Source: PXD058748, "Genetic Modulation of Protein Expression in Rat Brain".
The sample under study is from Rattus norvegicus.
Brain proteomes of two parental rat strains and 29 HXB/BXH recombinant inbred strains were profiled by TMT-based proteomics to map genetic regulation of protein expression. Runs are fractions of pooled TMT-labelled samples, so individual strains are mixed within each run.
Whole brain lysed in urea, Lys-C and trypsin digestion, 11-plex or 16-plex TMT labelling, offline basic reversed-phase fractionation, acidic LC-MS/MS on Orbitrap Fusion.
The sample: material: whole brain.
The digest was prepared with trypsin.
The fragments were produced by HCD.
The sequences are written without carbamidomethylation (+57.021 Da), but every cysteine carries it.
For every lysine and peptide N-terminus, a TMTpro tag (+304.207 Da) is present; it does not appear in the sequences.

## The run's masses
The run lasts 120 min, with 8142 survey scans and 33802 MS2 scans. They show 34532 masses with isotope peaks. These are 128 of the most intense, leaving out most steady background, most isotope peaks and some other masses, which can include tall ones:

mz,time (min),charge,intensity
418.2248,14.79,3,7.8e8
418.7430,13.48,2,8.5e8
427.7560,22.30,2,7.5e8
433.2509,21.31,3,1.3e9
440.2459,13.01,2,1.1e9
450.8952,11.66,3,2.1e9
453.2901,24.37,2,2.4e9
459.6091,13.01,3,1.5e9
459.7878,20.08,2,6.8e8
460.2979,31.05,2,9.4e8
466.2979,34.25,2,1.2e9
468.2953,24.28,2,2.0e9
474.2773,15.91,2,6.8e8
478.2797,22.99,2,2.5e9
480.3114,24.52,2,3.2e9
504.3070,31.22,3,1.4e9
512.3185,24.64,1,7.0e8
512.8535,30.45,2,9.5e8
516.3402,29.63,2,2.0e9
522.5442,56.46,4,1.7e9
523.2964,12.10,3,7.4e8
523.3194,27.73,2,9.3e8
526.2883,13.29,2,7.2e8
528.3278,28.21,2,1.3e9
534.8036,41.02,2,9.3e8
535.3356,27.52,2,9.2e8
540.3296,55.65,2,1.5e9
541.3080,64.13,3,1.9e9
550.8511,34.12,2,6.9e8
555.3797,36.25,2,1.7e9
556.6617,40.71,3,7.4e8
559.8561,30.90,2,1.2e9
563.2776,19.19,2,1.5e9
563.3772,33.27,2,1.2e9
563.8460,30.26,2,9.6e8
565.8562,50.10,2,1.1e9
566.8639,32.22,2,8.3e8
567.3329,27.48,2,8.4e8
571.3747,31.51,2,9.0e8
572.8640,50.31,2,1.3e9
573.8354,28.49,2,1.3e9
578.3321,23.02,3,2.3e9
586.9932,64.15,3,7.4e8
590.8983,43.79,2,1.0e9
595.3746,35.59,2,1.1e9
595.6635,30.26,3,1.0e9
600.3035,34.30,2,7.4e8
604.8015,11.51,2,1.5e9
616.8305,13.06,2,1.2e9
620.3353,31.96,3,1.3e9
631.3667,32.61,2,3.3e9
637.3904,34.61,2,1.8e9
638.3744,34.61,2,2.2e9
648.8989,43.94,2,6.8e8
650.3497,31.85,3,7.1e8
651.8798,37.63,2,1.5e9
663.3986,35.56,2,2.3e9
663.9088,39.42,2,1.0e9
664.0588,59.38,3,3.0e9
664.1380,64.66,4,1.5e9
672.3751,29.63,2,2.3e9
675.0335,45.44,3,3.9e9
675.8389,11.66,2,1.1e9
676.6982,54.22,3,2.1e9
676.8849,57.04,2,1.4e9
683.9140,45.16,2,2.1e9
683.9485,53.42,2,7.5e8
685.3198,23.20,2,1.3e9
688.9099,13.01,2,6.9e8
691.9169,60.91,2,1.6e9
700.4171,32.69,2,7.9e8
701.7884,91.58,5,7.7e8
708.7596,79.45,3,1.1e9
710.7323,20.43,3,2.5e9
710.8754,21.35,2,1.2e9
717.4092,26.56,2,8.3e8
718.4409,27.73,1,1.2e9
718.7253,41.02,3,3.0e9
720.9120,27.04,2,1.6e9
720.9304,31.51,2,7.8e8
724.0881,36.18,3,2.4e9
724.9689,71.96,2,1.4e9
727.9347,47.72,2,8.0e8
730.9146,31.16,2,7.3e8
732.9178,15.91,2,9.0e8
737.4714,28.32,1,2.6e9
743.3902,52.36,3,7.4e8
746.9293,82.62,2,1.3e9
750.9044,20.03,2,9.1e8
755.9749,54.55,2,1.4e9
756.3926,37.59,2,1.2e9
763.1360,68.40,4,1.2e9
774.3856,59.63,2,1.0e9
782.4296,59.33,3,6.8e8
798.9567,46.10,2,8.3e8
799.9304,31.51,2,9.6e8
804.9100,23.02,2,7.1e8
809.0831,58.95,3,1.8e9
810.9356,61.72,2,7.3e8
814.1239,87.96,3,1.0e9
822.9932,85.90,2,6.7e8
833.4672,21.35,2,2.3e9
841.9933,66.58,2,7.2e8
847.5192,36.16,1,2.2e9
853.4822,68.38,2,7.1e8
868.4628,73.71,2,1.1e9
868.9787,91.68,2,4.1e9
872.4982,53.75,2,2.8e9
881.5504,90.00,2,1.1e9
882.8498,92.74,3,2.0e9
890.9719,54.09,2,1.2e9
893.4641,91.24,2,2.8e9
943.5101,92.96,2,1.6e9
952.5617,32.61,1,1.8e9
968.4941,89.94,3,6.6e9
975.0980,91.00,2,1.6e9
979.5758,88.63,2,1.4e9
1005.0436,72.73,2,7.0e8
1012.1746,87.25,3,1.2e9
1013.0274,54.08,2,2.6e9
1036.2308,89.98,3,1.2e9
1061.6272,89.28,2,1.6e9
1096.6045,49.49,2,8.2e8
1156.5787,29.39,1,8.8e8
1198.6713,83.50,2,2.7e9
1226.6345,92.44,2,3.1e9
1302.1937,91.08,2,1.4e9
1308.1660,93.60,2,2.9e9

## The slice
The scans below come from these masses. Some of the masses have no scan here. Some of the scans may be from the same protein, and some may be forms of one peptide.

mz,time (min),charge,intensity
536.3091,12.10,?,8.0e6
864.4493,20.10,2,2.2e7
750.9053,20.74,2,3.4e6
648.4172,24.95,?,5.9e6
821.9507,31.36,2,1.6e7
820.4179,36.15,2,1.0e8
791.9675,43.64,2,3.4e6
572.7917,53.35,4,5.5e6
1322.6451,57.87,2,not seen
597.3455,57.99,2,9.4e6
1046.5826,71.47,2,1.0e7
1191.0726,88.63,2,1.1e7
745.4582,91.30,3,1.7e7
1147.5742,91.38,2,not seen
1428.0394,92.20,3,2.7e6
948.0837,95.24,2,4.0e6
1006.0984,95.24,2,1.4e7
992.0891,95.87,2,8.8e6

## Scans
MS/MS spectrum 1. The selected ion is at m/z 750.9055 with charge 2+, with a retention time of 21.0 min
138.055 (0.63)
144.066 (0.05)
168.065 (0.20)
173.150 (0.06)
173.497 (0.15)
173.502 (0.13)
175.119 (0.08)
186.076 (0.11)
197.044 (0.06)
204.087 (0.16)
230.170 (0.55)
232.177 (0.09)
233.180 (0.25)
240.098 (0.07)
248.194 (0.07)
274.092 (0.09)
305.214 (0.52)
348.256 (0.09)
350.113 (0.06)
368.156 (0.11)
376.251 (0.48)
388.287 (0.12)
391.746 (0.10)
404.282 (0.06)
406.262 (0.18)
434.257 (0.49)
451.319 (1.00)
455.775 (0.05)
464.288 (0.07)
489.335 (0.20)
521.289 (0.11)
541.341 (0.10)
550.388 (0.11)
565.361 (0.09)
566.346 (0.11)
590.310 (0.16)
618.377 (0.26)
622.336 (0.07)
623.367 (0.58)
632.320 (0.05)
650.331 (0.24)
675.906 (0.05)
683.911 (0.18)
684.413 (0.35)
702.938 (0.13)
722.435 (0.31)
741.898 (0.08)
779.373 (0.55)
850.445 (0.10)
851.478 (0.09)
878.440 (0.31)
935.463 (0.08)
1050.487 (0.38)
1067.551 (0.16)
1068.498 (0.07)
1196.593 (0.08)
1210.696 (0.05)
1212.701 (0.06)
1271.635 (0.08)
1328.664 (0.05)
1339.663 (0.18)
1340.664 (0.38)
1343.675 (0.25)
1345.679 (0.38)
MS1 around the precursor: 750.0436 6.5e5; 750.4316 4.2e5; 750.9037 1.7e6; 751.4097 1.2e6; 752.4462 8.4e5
Fragment matches: 451.319: y1 +K, 566.346: y2 +D, 623.367: y3 +G, 722.435: y4 +V, 851.478: y5 +E, 1067.551: y7 +SE, 434.257: b1 +E, 521.289: b2 +S, 650.331: b3 +E, 779.373: b4 +E, 878.440: b5 +V, 935.463: b6 +G, 1050.487: b7 +D, 632.320: b3-H2O, 406.262: a1, 622.336: a3, 850.445: a5, 741.898: precursor-H2O 2+, 305.214: whole tag
Rank 1: ESEEVGDK (0.99)

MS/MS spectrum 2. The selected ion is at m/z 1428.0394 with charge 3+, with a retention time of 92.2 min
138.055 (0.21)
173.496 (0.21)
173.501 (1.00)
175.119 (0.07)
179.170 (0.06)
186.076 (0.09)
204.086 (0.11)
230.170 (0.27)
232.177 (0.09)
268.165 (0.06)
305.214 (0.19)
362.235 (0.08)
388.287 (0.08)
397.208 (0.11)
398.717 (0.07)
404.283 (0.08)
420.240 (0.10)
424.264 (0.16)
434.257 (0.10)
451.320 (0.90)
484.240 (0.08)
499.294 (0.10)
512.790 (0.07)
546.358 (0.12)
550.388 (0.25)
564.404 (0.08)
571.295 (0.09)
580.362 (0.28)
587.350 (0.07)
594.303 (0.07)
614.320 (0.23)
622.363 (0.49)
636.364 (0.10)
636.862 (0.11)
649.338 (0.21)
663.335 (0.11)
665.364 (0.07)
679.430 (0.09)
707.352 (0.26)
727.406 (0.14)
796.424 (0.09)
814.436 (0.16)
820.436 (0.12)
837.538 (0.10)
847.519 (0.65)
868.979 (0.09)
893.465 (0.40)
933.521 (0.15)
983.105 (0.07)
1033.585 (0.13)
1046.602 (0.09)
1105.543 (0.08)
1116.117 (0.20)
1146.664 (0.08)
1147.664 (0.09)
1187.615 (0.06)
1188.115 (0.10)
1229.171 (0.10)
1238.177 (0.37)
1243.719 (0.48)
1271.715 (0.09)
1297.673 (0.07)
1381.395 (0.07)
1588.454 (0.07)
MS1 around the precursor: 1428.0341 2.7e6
Fragment matches: 451.320: y1 +K, 580.362: y2 +E, 679.430: y3 +V, 847.519: y5 +PA, 424.264: y5 2+, 1146.664: y8 +PTT, 1243.719: y9 +P, 622.363: y9 2+, 362.235: b1 +G, 499.294: b2 +H, 614.320: b3 +D, 727.406: b4 +L, 814.436: b5 +S, 512.790: b7 2+ +PL, 1297.673: b10 +ASD, 649.338: b10 2+, 796.424: b5-H2O, 398.717: b5-H2O 2+, 268.165: internal PAV, 397.208: internal PPTT, 484.240: internal PLASD, 305.214: whole tag, 1147.664: y8 isotope
Rank 1: GHDLSPLASDILTNTSGTM[+15.9949]DEGDDYLPPTTPAVEK (0.90)

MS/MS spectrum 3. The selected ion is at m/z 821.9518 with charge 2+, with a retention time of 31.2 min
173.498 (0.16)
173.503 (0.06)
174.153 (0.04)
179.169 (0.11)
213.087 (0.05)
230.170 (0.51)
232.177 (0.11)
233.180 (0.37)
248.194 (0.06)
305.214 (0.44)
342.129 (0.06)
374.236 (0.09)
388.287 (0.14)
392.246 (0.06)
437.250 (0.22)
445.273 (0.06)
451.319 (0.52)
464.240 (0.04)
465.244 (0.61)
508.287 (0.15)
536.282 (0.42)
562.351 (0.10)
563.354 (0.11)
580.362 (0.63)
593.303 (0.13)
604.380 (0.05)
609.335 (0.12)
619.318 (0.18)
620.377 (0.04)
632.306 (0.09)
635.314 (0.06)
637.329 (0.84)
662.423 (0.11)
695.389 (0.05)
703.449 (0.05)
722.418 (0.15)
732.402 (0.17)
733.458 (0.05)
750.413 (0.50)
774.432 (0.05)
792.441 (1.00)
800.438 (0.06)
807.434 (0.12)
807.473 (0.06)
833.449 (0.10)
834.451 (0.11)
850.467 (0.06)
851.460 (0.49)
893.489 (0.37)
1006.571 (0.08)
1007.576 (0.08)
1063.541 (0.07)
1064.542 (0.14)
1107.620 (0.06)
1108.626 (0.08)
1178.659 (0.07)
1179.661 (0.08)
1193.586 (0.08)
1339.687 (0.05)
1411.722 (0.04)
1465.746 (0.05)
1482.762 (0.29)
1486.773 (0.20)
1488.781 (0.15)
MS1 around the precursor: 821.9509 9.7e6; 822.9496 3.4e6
Fragment matches: 451.319: y1 +K, 580.362: y2 +E, 695.389: y3 +D, 792.441: y4 +P, 893.489: y5 +T, 1006.571: y6 +I, 1107.620: y7 +T, 1178.659: y8 +A, 465.244: b1 +C, 536.282: b2 +A, 637.329: b3 +T, 750.413: b4 +I, 851.460: b5 +T, 1063.541: b7 +PD, 562.351: y2-H2O, 774.432: y4-H2O, 619.318: b3-H2O, 732.402: b4-H2O, 833.449: b5-H2O, 437.250: a1, 508.287: a2, 609.335: a3, 722.418: a4, 213.087: internal PD, 342.129: internal PDE, 305.214: whole tag, 1007.576: y6 isotope, 1179.661: y8 isotope
Rank 1: CATITPDEK (0.99)

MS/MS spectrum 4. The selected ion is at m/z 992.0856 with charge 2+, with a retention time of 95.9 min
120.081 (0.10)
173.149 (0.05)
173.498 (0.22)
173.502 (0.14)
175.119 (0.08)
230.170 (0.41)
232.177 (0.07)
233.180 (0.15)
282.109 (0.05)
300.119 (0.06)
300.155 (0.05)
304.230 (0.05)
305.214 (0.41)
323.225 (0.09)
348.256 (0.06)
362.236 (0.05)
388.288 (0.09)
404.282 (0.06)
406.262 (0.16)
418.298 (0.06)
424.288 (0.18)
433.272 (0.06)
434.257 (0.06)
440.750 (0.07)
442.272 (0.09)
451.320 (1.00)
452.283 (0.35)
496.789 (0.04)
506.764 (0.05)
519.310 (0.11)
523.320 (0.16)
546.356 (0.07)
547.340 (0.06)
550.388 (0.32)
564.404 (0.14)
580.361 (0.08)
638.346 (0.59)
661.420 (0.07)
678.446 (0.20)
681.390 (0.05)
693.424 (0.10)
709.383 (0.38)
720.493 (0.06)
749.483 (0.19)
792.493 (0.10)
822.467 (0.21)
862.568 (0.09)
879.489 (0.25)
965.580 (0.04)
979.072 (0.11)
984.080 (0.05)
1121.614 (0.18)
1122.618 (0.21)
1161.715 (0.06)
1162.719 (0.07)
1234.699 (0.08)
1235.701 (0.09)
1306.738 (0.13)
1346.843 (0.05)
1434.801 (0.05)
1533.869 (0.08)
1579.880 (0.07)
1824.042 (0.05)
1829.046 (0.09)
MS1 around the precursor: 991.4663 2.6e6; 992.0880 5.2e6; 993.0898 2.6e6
Fragment matches: 451.320: y1 +K, 550.388: y2 +V, 678.446: y3 +Q, 749.483: y4 +A, 862.568: y5 +L, 1161.715: y8 +GLE, 452.283: b1 +F, 523.320: b2 +A, 638.346: b3 +D, 709.383: b4 +A, 822.467: b5 +L, 879.489: b6 +G, 1121.614: b8 +LE, 1234.699: b9 +L, 661.420: y3-NH3, 424.288: a1, 681.390: a4, 300.155: internal DAL, 120.081: immonium F, 305.214: whole tag, 1122.618: b8 isotope, 1162.719: y8 isotope, 1235.701: b9 isotope
Rank 1: FADALGLELAQVK (0.90)

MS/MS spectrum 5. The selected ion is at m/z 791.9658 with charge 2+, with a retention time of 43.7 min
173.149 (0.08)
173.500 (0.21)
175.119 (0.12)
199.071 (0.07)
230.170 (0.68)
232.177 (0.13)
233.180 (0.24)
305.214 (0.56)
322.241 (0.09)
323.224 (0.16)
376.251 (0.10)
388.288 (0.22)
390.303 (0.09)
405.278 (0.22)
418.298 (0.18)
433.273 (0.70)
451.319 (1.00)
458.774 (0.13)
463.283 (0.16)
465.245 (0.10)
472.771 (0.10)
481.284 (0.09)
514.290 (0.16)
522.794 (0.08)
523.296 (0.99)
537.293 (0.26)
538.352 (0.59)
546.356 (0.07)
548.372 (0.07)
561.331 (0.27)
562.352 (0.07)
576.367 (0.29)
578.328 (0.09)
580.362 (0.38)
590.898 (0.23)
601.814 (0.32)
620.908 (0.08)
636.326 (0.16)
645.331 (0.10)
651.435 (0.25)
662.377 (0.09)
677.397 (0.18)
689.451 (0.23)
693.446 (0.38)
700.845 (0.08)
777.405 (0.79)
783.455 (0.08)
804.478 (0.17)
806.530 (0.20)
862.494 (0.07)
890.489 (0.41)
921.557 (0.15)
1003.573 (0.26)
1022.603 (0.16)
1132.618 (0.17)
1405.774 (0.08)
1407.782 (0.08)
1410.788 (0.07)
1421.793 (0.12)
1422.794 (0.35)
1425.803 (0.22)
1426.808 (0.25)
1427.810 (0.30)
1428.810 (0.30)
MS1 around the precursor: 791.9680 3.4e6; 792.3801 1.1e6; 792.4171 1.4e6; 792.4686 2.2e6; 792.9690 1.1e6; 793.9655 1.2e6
Fragment matches: 451.319: y1 +K, 580.362: y2 +E, 693.446: y3 +L, 806.530: y4 +I, 921.557: y5 +D, 1022.603: y6 +T, 433.273: b1 +Q, 561.331: b2 +Q, 662.377: b3 +T, 777.405: b4 +D, 890.489: b5 +I, 1003.573: b6 +L, 1132.618: b7 +E, 562.352: y2-H2O, 405.278: a1, 862.494: a5, 783.455: precursor-NH3 2+, 305.214: whole tag
Rank 1: QQTDILEK (0.99)

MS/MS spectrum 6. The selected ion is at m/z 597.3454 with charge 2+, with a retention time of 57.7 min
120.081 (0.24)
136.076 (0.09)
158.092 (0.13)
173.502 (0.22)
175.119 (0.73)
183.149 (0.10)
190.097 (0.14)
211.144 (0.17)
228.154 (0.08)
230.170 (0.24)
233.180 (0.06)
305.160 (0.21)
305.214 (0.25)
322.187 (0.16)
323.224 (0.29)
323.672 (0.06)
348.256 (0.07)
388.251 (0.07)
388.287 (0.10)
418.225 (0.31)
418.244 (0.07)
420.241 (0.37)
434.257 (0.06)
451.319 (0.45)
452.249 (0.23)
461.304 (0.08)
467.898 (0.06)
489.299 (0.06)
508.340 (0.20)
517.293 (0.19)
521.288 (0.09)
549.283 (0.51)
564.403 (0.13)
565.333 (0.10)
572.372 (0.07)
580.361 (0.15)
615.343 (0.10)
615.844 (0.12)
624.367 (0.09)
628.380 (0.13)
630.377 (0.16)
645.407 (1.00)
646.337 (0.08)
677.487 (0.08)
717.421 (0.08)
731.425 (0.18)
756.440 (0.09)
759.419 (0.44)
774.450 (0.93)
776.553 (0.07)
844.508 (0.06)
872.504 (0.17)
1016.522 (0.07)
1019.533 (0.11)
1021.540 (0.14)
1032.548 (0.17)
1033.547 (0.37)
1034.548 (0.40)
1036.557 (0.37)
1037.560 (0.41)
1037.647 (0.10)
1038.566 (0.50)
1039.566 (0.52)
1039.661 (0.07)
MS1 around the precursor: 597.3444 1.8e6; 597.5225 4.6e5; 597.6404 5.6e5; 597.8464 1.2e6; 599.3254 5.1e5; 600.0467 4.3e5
Fragment matches: 175.119: y1 +R, 322.187: y2 +F, 645.407: y5 +PLL, 774.450: y6 +E, 420.241: b1 +D, 549.283: b2 +E, 646.337: b3 +P, 759.419: b4 +L, 872.504: b5 +L, 158.092: y1-NH3, 305.160: y2-NH3, 418.244: y3-NH3, 628.380: y5-NH3, 756.440: y6-H2O, 521.288: a2, 731.425: a4, 844.508: a5, 120.081: immonium F, 305.214: whole tag
Rank 1: DEPLLFR (0.99)

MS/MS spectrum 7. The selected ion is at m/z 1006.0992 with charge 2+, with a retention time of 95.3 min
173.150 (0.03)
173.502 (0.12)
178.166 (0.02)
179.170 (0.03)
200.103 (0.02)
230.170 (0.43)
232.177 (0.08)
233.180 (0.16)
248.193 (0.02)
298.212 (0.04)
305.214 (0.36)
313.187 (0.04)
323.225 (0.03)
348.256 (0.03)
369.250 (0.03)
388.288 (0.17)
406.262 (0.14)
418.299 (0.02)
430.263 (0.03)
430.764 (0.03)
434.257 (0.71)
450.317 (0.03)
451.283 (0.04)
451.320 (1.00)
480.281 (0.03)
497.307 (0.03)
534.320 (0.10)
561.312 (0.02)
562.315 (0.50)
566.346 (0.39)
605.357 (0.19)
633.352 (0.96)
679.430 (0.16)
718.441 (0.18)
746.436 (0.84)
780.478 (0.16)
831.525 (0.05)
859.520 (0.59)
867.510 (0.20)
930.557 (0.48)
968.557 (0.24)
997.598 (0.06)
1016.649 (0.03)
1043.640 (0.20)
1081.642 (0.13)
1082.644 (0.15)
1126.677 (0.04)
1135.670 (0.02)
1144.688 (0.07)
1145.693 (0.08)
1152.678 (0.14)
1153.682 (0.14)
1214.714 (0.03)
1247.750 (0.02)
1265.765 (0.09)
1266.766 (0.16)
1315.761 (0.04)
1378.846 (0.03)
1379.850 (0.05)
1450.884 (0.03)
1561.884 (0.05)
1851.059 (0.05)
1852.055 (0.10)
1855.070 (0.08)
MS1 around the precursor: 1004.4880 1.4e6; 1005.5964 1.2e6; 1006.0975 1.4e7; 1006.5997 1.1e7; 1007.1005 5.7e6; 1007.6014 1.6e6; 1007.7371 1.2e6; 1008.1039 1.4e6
Fragment matches: 451.320: y1 +K, 566.346: y2 +D, 679.430: y3 +L, 780.478: y4 +T, 867.510: y5 +S, 968.557: y6 +T, 1081.642: y7 +L, 1152.678: y8 +A, 1265.765: y9 +L, 1378.846: y10 +I, 434.257: b1 +E, 562.315: b2 +Q, 633.352: b3 +A, 746.436: b4 +I, 859.520: b5 +L, 930.557: b6 +A, 1043.640: b7 +L, 1144.688: b8 +T, 1247.750: y9-H2O, 1126.677: b8-H2O, 406.262: a1, 534.320: a2, 605.357: a3, 718.441: a4, 831.525: a5, 200.103: internal QA, 298.212: internal AIL, 313.187: internal QAI, 369.250: internal AILA, 305.214: whole tag, 1082.644: y7 isotope, 1145.693: b8 isotope, 1153.682: y8 isotope, 1379.850: y10 isotope
Rank 1: EQAILALTSTLDK (0.99)

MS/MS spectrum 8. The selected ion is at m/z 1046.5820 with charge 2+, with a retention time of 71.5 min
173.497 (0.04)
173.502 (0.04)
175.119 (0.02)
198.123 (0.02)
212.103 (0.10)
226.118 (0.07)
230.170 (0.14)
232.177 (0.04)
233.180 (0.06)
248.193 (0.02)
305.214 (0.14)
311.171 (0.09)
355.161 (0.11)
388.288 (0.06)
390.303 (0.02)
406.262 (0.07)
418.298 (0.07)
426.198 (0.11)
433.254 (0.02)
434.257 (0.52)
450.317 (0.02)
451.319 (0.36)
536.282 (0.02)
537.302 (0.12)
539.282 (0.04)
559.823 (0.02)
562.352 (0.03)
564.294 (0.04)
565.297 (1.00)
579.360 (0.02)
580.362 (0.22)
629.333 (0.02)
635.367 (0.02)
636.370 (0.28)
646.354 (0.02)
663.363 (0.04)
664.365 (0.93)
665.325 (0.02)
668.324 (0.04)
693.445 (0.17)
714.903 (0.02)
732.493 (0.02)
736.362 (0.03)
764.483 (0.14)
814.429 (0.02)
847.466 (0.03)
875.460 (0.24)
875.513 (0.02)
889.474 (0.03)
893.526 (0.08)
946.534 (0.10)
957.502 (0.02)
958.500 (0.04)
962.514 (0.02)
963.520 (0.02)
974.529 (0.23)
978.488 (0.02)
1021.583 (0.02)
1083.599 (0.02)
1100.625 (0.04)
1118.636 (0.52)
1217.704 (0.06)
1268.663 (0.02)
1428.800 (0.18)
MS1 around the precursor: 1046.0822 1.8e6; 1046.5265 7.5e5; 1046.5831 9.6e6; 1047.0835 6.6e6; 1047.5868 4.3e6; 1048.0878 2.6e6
Fragment matches: 451.319: y1 +K, 580.362: y2 +E, 693.445: y3 +L, 764.483: y4 +A, 893.526: y5 +E, 1021.583: y6 +Q, 1118.636: y7 +P, 559.823: y7 2+, 1217.704: y8 +V, 1428.800: y10 +PN, 714.903: y10 2+, 434.257: b1 +E, 565.297: b2 +M, 664.365: b3 +V, 875.460: b5 +PN, 974.529: b6 +V, 562.352: y2-H2O, 875.513: y5-H2O, 1100.625: y7-H2O, 646.354: b3-H2O, 957.502: b6-NH3, 406.262: a1, 537.302: a2, 636.370: a3, 847.466: a5, 946.534: a6, 198.123: internal PQ-CO, 212.103: internal PN, 226.118: internal PQ, 311.171: internal VPN, 355.161: internal PQE, 426.198: internal PQEA, 536.282: internal PNVPQ, 539.282: internal PQEAL, 665.325: internal PNVPQE, 668.324: internal PQEALE, 305.214: whole tag
Rank 1: EMVPNVPQEALEK (0.99)

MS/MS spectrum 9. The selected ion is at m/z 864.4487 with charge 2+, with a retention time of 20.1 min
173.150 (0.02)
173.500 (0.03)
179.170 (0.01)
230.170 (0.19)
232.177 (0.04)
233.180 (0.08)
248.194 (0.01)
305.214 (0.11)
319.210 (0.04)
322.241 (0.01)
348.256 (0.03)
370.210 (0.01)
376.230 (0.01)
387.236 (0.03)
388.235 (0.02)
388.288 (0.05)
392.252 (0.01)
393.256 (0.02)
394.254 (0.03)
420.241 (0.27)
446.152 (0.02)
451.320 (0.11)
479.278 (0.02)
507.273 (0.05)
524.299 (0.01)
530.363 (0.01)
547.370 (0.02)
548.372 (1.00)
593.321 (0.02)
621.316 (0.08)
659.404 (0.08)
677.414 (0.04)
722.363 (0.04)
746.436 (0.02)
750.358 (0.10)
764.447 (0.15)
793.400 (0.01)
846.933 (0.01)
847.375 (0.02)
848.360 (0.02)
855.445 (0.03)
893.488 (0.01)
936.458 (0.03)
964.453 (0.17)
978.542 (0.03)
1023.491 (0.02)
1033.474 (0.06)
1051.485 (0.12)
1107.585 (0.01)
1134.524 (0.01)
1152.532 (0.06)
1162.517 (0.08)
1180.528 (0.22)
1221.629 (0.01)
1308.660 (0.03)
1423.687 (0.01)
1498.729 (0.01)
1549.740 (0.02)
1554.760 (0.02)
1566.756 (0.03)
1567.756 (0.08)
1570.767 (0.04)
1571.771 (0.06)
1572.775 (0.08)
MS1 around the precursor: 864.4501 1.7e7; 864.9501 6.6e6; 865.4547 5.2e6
Fragment matches: 451.320: y1 +K, 548.372: y2 +P, 677.414: y3 +E, 764.447: y4 +S, 978.542: y6 +DV, 1107.585: y7 +E, 1221.629: y8 +N, 1308.660: y9 +S, 420.241: b1 +D, 507.273: b2 +S, 621.316: b3 +N, 750.358: b4 +E, 964.453: b6 +DV, 1051.485: b7 +S, 1180.528: b8 +E, 530.363: y2-H2O, 659.404: y3-H2O, 746.436: y4-H2O, 847.375: b5-H2O, 848.360: b5-NH3, 1033.474: b7-H2O, 1162.517: b8-H2O, 479.278: a2, 593.321: a3, 722.363: a4, 936.458: a6, 1023.491: a7, 1152.532: a8, 855.445: precursor-H2O 2+, 446.152: internal SNED, 305.214: whole tag
Rank 1: DSNEDVSEPK (0.99)

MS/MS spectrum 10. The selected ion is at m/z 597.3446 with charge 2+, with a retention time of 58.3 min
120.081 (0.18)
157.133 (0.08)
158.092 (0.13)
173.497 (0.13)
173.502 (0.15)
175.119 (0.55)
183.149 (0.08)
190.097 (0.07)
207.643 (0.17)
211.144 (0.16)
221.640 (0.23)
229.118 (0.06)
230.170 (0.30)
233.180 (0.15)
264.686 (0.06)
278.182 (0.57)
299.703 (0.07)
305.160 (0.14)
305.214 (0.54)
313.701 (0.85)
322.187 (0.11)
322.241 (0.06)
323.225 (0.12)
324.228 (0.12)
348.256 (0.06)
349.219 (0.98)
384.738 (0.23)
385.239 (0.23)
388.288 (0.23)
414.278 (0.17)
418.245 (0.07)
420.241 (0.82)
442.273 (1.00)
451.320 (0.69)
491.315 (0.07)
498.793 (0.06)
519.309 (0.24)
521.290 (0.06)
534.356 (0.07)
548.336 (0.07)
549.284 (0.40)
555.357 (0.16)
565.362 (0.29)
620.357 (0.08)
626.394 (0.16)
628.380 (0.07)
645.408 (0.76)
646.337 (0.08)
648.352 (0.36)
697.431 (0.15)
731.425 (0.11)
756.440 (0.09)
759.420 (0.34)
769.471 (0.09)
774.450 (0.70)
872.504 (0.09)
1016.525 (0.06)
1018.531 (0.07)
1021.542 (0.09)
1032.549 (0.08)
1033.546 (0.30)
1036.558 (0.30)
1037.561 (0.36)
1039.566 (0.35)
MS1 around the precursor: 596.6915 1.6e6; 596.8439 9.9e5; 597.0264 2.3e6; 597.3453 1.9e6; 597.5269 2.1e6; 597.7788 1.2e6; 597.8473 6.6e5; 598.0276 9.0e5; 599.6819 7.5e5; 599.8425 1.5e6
Same precursor as scan 6. Recurring here: scan 6's b2, b3, b4, b5, y1, y2, y5 and y6.
Fragment matches: 175.119: y1 +R, 322.187: y2 +F, 645.408: y5 +PLL, 774.450: y6 +E, 420.241: b1 +D, 549.284: b2 +E, 646.337: b3 +P, 759.420: b4 +L, 872.504: b5 +L, 158.092: y1-NH3, 305.160: y2-NH3, 418.245: y3-NH3, 628.380: y5-NH3, 756.440: y6-H2O, 521.290: a2, 731.425: a4, 324.228: internal PLL, 120.081: immonium F, 305.214: whole tag
Rank 1: DEPLLFR (0.99)

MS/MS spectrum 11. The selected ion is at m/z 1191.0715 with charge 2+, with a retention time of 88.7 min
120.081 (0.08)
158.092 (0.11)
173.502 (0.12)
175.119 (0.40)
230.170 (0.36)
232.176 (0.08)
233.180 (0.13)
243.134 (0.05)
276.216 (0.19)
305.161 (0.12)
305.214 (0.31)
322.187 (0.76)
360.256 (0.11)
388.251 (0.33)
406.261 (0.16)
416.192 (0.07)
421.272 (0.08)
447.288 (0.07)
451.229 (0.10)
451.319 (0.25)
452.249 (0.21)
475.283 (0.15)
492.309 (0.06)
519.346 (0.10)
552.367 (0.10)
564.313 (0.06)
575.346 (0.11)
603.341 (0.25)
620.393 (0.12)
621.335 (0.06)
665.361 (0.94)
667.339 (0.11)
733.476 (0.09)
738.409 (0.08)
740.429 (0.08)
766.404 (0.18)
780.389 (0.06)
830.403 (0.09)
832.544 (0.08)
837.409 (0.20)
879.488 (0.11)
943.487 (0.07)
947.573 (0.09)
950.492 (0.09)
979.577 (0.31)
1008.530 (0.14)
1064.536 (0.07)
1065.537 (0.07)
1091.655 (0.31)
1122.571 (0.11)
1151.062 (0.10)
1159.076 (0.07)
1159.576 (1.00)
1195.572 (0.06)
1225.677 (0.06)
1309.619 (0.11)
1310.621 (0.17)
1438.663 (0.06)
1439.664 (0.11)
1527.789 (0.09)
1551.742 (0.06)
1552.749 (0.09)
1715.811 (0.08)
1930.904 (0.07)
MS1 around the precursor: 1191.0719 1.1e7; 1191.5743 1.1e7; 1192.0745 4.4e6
Fragment matches: 175.119: y1 +R, 322.187: y2 +F, 451.229: y3 +E, 564.313: y4 +I, 665.361: y5 +T, 780.389: y6 +D, 837.409: y7 +G, 950.492: y8 +I, 1064.536: y9 +N, 1195.572: y10 +M, 1309.619: y11 +N, 1438.663: y12 +E, 1551.742: y13 +L, 452.249: b1 +M[+15.9949], 667.339: b3 +SQ, 830.403: b4 +Y, 943.487: b5 +L, 1930.904: b14, 158.092: y1-NH3, 305.161: y2-NH3, 475.283: b2-CH4SO, 603.341: b3-CH4SO, 766.404: b4-CH4SO, 879.488: b5-CH4SO, 1008.530: b6-CH4SO, 1122.571: b7-CH4SO, 1159.076: precursor-CH4SO 2+, 416.192: internal MNIG, 120.081: immonium F, 305.214: whole tag, 1065.537: y9 isotope, 1310.621: y11 isotope, 1552.749: y13 isotope
Rank 1: M[+15.9949]SQYLENMNIGDTIEFR (0.99)

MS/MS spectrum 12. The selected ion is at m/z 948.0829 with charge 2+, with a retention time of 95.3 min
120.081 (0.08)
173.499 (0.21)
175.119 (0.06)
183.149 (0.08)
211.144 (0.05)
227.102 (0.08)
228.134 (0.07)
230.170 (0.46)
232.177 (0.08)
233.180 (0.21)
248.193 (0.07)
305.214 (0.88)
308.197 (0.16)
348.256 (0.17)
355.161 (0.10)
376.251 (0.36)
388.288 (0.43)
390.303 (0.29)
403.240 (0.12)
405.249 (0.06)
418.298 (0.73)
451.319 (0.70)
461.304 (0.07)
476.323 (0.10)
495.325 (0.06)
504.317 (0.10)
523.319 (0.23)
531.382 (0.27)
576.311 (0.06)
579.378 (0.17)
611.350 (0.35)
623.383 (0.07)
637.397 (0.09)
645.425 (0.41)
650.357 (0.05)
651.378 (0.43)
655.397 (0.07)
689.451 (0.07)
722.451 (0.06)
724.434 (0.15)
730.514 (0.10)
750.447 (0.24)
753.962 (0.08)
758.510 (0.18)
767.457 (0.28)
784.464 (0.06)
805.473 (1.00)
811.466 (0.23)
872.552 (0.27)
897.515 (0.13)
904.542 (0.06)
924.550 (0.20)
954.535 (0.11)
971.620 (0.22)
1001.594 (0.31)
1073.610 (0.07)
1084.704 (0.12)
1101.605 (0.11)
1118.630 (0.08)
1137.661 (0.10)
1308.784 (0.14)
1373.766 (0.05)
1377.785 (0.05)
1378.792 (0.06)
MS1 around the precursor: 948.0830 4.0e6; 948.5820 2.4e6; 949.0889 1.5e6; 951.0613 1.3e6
Fragment matches: 451.319: y1 +K, 611.350: y2 +C, 724.434: y3 +I, 811.466: y4 +S, 924.550: y5 +L, 1137.661: y7 +NV, 418.298: b1 +L, 531.382: b2 +I, 645.425: b3 +N, 758.510: b4 +I, 872.552: b5 +N, 971.620: b6 +V, 1084.704: b7 +L, 390.303: a1, 730.514: a4, 305.214: whole tag
Rank 1: LININVLSICK (0.99)

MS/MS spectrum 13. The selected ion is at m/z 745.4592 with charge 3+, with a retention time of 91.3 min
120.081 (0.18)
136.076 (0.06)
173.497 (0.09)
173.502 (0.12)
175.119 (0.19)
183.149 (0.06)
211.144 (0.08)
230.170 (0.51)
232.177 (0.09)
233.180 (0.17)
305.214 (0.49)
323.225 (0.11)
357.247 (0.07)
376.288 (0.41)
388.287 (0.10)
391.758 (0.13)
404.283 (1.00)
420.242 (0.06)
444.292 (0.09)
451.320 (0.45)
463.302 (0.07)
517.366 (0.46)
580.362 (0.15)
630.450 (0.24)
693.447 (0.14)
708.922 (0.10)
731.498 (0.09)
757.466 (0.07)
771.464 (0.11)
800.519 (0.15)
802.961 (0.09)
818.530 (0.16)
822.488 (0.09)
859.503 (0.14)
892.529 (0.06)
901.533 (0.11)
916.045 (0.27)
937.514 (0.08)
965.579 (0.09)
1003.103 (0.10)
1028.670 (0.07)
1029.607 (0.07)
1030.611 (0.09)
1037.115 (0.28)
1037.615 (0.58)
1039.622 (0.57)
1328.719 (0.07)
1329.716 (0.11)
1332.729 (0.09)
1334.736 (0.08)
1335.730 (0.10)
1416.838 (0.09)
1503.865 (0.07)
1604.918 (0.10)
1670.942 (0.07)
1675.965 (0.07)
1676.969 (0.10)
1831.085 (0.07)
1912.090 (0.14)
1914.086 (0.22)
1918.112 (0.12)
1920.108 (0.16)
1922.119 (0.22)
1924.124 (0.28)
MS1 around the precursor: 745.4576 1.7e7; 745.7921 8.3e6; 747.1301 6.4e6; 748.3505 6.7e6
Fragment matches: 451.320: y1 +K, 580.362: y2 +E, 693.447: y3 +L, 822.488: y4 +E, 937.514: y5 +D, 1416.838: y9, 708.922: y9 2+, 1503.865: y10 +S, 1604.918: y11 +T, 802.961: y11 2+, 859.503: y12 2+ +L, 1831.085: y13 +I, 916.045: y13 2+, 404.283: b1 +V, 517.366: b2 +I, 630.450: b3 +L, 731.498: b4 +T, 818.530: b5 +S, 1028.670: b7 +PL, 771.464: b11 2+, 892.529: b13 2+ +LE, 800.519: b5-H2O, 376.288: a1, 183.149: internal PL-CO, 211.144: internal PL, 305.214: whole tag
Rank 1: VILTSPLIRDELEK (0.99)

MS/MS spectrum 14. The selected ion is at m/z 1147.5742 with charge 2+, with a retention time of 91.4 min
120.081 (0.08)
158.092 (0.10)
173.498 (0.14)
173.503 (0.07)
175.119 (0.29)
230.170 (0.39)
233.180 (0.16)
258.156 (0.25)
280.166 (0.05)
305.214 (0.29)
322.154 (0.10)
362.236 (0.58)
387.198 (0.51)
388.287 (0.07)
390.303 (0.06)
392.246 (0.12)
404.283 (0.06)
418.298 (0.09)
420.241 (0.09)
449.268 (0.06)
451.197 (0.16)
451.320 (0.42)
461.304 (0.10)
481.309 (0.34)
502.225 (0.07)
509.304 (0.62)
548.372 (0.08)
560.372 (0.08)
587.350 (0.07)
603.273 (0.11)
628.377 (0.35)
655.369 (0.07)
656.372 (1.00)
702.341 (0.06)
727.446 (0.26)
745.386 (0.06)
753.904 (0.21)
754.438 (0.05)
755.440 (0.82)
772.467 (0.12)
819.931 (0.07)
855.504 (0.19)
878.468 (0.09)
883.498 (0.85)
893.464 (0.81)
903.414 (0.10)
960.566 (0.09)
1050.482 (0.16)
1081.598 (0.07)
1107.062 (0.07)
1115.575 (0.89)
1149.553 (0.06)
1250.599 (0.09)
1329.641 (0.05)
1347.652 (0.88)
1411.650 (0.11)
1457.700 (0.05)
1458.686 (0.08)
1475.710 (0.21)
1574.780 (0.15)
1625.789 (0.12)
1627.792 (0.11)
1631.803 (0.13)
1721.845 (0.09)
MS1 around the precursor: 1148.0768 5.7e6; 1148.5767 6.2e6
Fragment matches: 175.119: y1 +R, 322.154: y2 +M[+15.9949], 451.197: y3 +E, 1411.650: y12, 362.236: b1 +G, 509.304: b2 +F, 656.372: b3 +F, 755.440: b4 +V, 883.498: b5 +Q, 1081.598: b7 +PT, 158.092: y1-NH3, 258.156: y2-CH4SO, 387.198: y3-CH4SO, 502.225: y4-CH4SO, 603.273: y5-CH4SO, 702.341: y6-CH4SO, 903.414: y8-CH4SO, 1050.482: y9-CH4SO, 1149.553: y10-CH4SO, 1250.599: y11-CH4SO, 1347.652: y12-CH4SO, 1475.710: y13-CH4SO, 1574.780: y14-CH4SO, 1721.845: y15-CH4SO, 481.309: a2, 628.377: a3, 727.446: a4, 855.504: a5, 1115.575: precursor-CH4SO 2+, 120.081: immonium F, 305.214: whole tag
Rank 1: GFFVQPTVFSNVTDEM[+15.9949]R (0.99)

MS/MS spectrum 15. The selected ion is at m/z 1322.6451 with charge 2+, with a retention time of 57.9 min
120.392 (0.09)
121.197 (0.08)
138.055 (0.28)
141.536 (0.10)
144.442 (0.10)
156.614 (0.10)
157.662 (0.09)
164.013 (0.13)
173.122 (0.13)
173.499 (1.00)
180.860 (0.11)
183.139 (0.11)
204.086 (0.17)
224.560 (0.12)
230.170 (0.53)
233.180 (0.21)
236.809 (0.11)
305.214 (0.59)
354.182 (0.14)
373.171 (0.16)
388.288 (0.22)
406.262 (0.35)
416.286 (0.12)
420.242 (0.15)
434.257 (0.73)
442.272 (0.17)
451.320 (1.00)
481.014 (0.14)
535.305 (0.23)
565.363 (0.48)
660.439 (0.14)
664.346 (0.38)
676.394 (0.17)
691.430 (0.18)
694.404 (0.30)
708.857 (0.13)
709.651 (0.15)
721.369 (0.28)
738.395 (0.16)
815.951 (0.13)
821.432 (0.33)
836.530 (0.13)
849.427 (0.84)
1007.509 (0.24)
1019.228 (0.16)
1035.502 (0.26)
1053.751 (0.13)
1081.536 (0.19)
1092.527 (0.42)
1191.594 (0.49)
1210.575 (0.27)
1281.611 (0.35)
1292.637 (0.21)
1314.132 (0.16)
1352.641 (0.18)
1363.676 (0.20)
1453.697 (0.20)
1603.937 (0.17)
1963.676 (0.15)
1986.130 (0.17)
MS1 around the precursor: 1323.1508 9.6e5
Fragment matches: 451.320: y1 +K, 565.363: y2 +N, 694.404: y3 +E, 1081.536: y6 +EEE, 1210.575: y7 +E, 1281.611: y8 +A, 1352.641: y9 +A, 1453.697: y10 +T, 434.257: b1 +E, 535.305: b2 +T, 664.346: b3 +E, 721.369: b4 +G, 849.427: b5 +Q, 1035.502: b6 +W, 1092.527: b7 +G, 1191.594: b8 +V, 1292.637: b9 +T, 1363.676: b10 +A, 676.394: y3-H2O, 406.262: a1, 821.432: a5, 1007.509: a6, 1314.132: precursor-NH3 2+, 373.171: internal TAAE, 305.214: whole tag
Rank 1: ETEGQWGVTAAEEEEENK (0.99)

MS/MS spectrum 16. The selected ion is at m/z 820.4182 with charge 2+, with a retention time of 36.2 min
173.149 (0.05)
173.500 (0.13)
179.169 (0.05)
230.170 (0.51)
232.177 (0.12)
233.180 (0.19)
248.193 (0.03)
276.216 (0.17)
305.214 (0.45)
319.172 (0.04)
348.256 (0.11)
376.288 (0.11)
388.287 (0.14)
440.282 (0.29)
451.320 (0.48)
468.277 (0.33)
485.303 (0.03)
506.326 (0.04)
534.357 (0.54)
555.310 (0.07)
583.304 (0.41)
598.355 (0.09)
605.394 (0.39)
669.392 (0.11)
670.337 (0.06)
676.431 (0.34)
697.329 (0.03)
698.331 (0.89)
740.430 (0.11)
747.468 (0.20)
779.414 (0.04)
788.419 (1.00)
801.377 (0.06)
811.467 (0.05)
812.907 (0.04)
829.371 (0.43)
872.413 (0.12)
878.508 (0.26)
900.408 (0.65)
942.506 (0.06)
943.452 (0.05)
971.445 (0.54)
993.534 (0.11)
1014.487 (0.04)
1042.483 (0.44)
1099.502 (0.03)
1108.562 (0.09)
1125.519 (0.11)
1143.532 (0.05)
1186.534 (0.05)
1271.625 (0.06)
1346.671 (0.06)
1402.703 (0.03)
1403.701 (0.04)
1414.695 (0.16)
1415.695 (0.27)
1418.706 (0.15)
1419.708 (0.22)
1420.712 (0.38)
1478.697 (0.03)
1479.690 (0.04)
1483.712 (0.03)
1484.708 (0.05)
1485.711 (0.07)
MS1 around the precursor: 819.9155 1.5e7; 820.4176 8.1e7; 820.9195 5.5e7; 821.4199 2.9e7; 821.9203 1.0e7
Fragment matches: 451.320: y1 +K, 598.355: y2 +M[+15.9949], 669.392: y3 +A, 740.430: y4 +A, 811.467: y5 +A, 942.506: y6 +M, 468.277: b1 +Y, 583.304: b2 +D, 698.331: b3 +D, 829.371: b4 +M, 900.408: b5 +A, 971.445: b6 +A, 1042.483: b7 +A, 534.357: y2-CH4SO, 605.394: y3-CH4SO, 676.431: y4-CH4SO, 747.468: y5-CH4SO, 878.508: y6-CH4SO, 993.534: y7-CH4SO, 1108.562: y8-CH4SO, 1125.519: b8-CH4SO, 440.282: a1, 555.310: a2, 670.337: a3, 801.377: a4, 872.413: a5, 943.452: a6, 1014.487: a7, 788.419: precursor-CH4SO 2+, 305.214: whole tag
Rank 1: YDDMAAAM[+15.9949]K (0.99)

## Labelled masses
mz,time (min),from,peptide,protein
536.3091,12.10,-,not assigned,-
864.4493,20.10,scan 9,DSNEDVSEPK,Vwa8
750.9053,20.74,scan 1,ESEEVGDK,Map2
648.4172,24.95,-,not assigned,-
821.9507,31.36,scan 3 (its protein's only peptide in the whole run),CATITPDEK,Idh1 (rests on one peptide)
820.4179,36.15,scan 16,YDDMAAAM[+15.9949]K,Ywhag (or a close relative)
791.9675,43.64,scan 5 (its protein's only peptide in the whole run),QQTDILEK,Myo9a (rests on one peptide)
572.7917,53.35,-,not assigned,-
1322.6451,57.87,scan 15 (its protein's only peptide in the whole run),ETEGQWGVTAAEEEEENK,Tubgcp3 (rests on one peptide)
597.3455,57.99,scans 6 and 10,DEPLLFR,Prex2
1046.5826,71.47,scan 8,EMVPNVPQEALEK,Vwa8
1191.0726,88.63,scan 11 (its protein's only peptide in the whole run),M[+15.9949]SQYLENMNIGDTIEFR,Cyb5r3 (rests on one peptide)
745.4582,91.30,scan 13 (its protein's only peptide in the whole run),VILTSPLIRDELEK,Strbp (rests on one peptide)
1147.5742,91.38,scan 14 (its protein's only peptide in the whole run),GFFVQPTVFSNVTDEM[+15.9949]R,Aldh1a1 (or a close relative) (rests on one peptide)
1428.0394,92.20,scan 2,GHDLSPLASDILTNTSGTM[+15.9949]DEGDDYLPPTTPAVEK,a variant or close relative of Map2
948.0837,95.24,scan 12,LININVLSICK,Hsd17b12
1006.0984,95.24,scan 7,EQAILALTSTLDK,Os9
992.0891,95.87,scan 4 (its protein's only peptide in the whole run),FADALGLELAQVK,Ppp1r3d (rests on one peptide)

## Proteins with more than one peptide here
- Scans 1 and 2: 2 peptides of Microtubule-associated protein 2 (Map2, P15146) or of its close relatives.
- Scans 8 and 9: 2 peptides of von Willebrand factor A domain-containing protein 8 (Vwa8, A0A0G2K3W1). These scans cover residues 621-633 and 1543-1552 of its 1905 residues.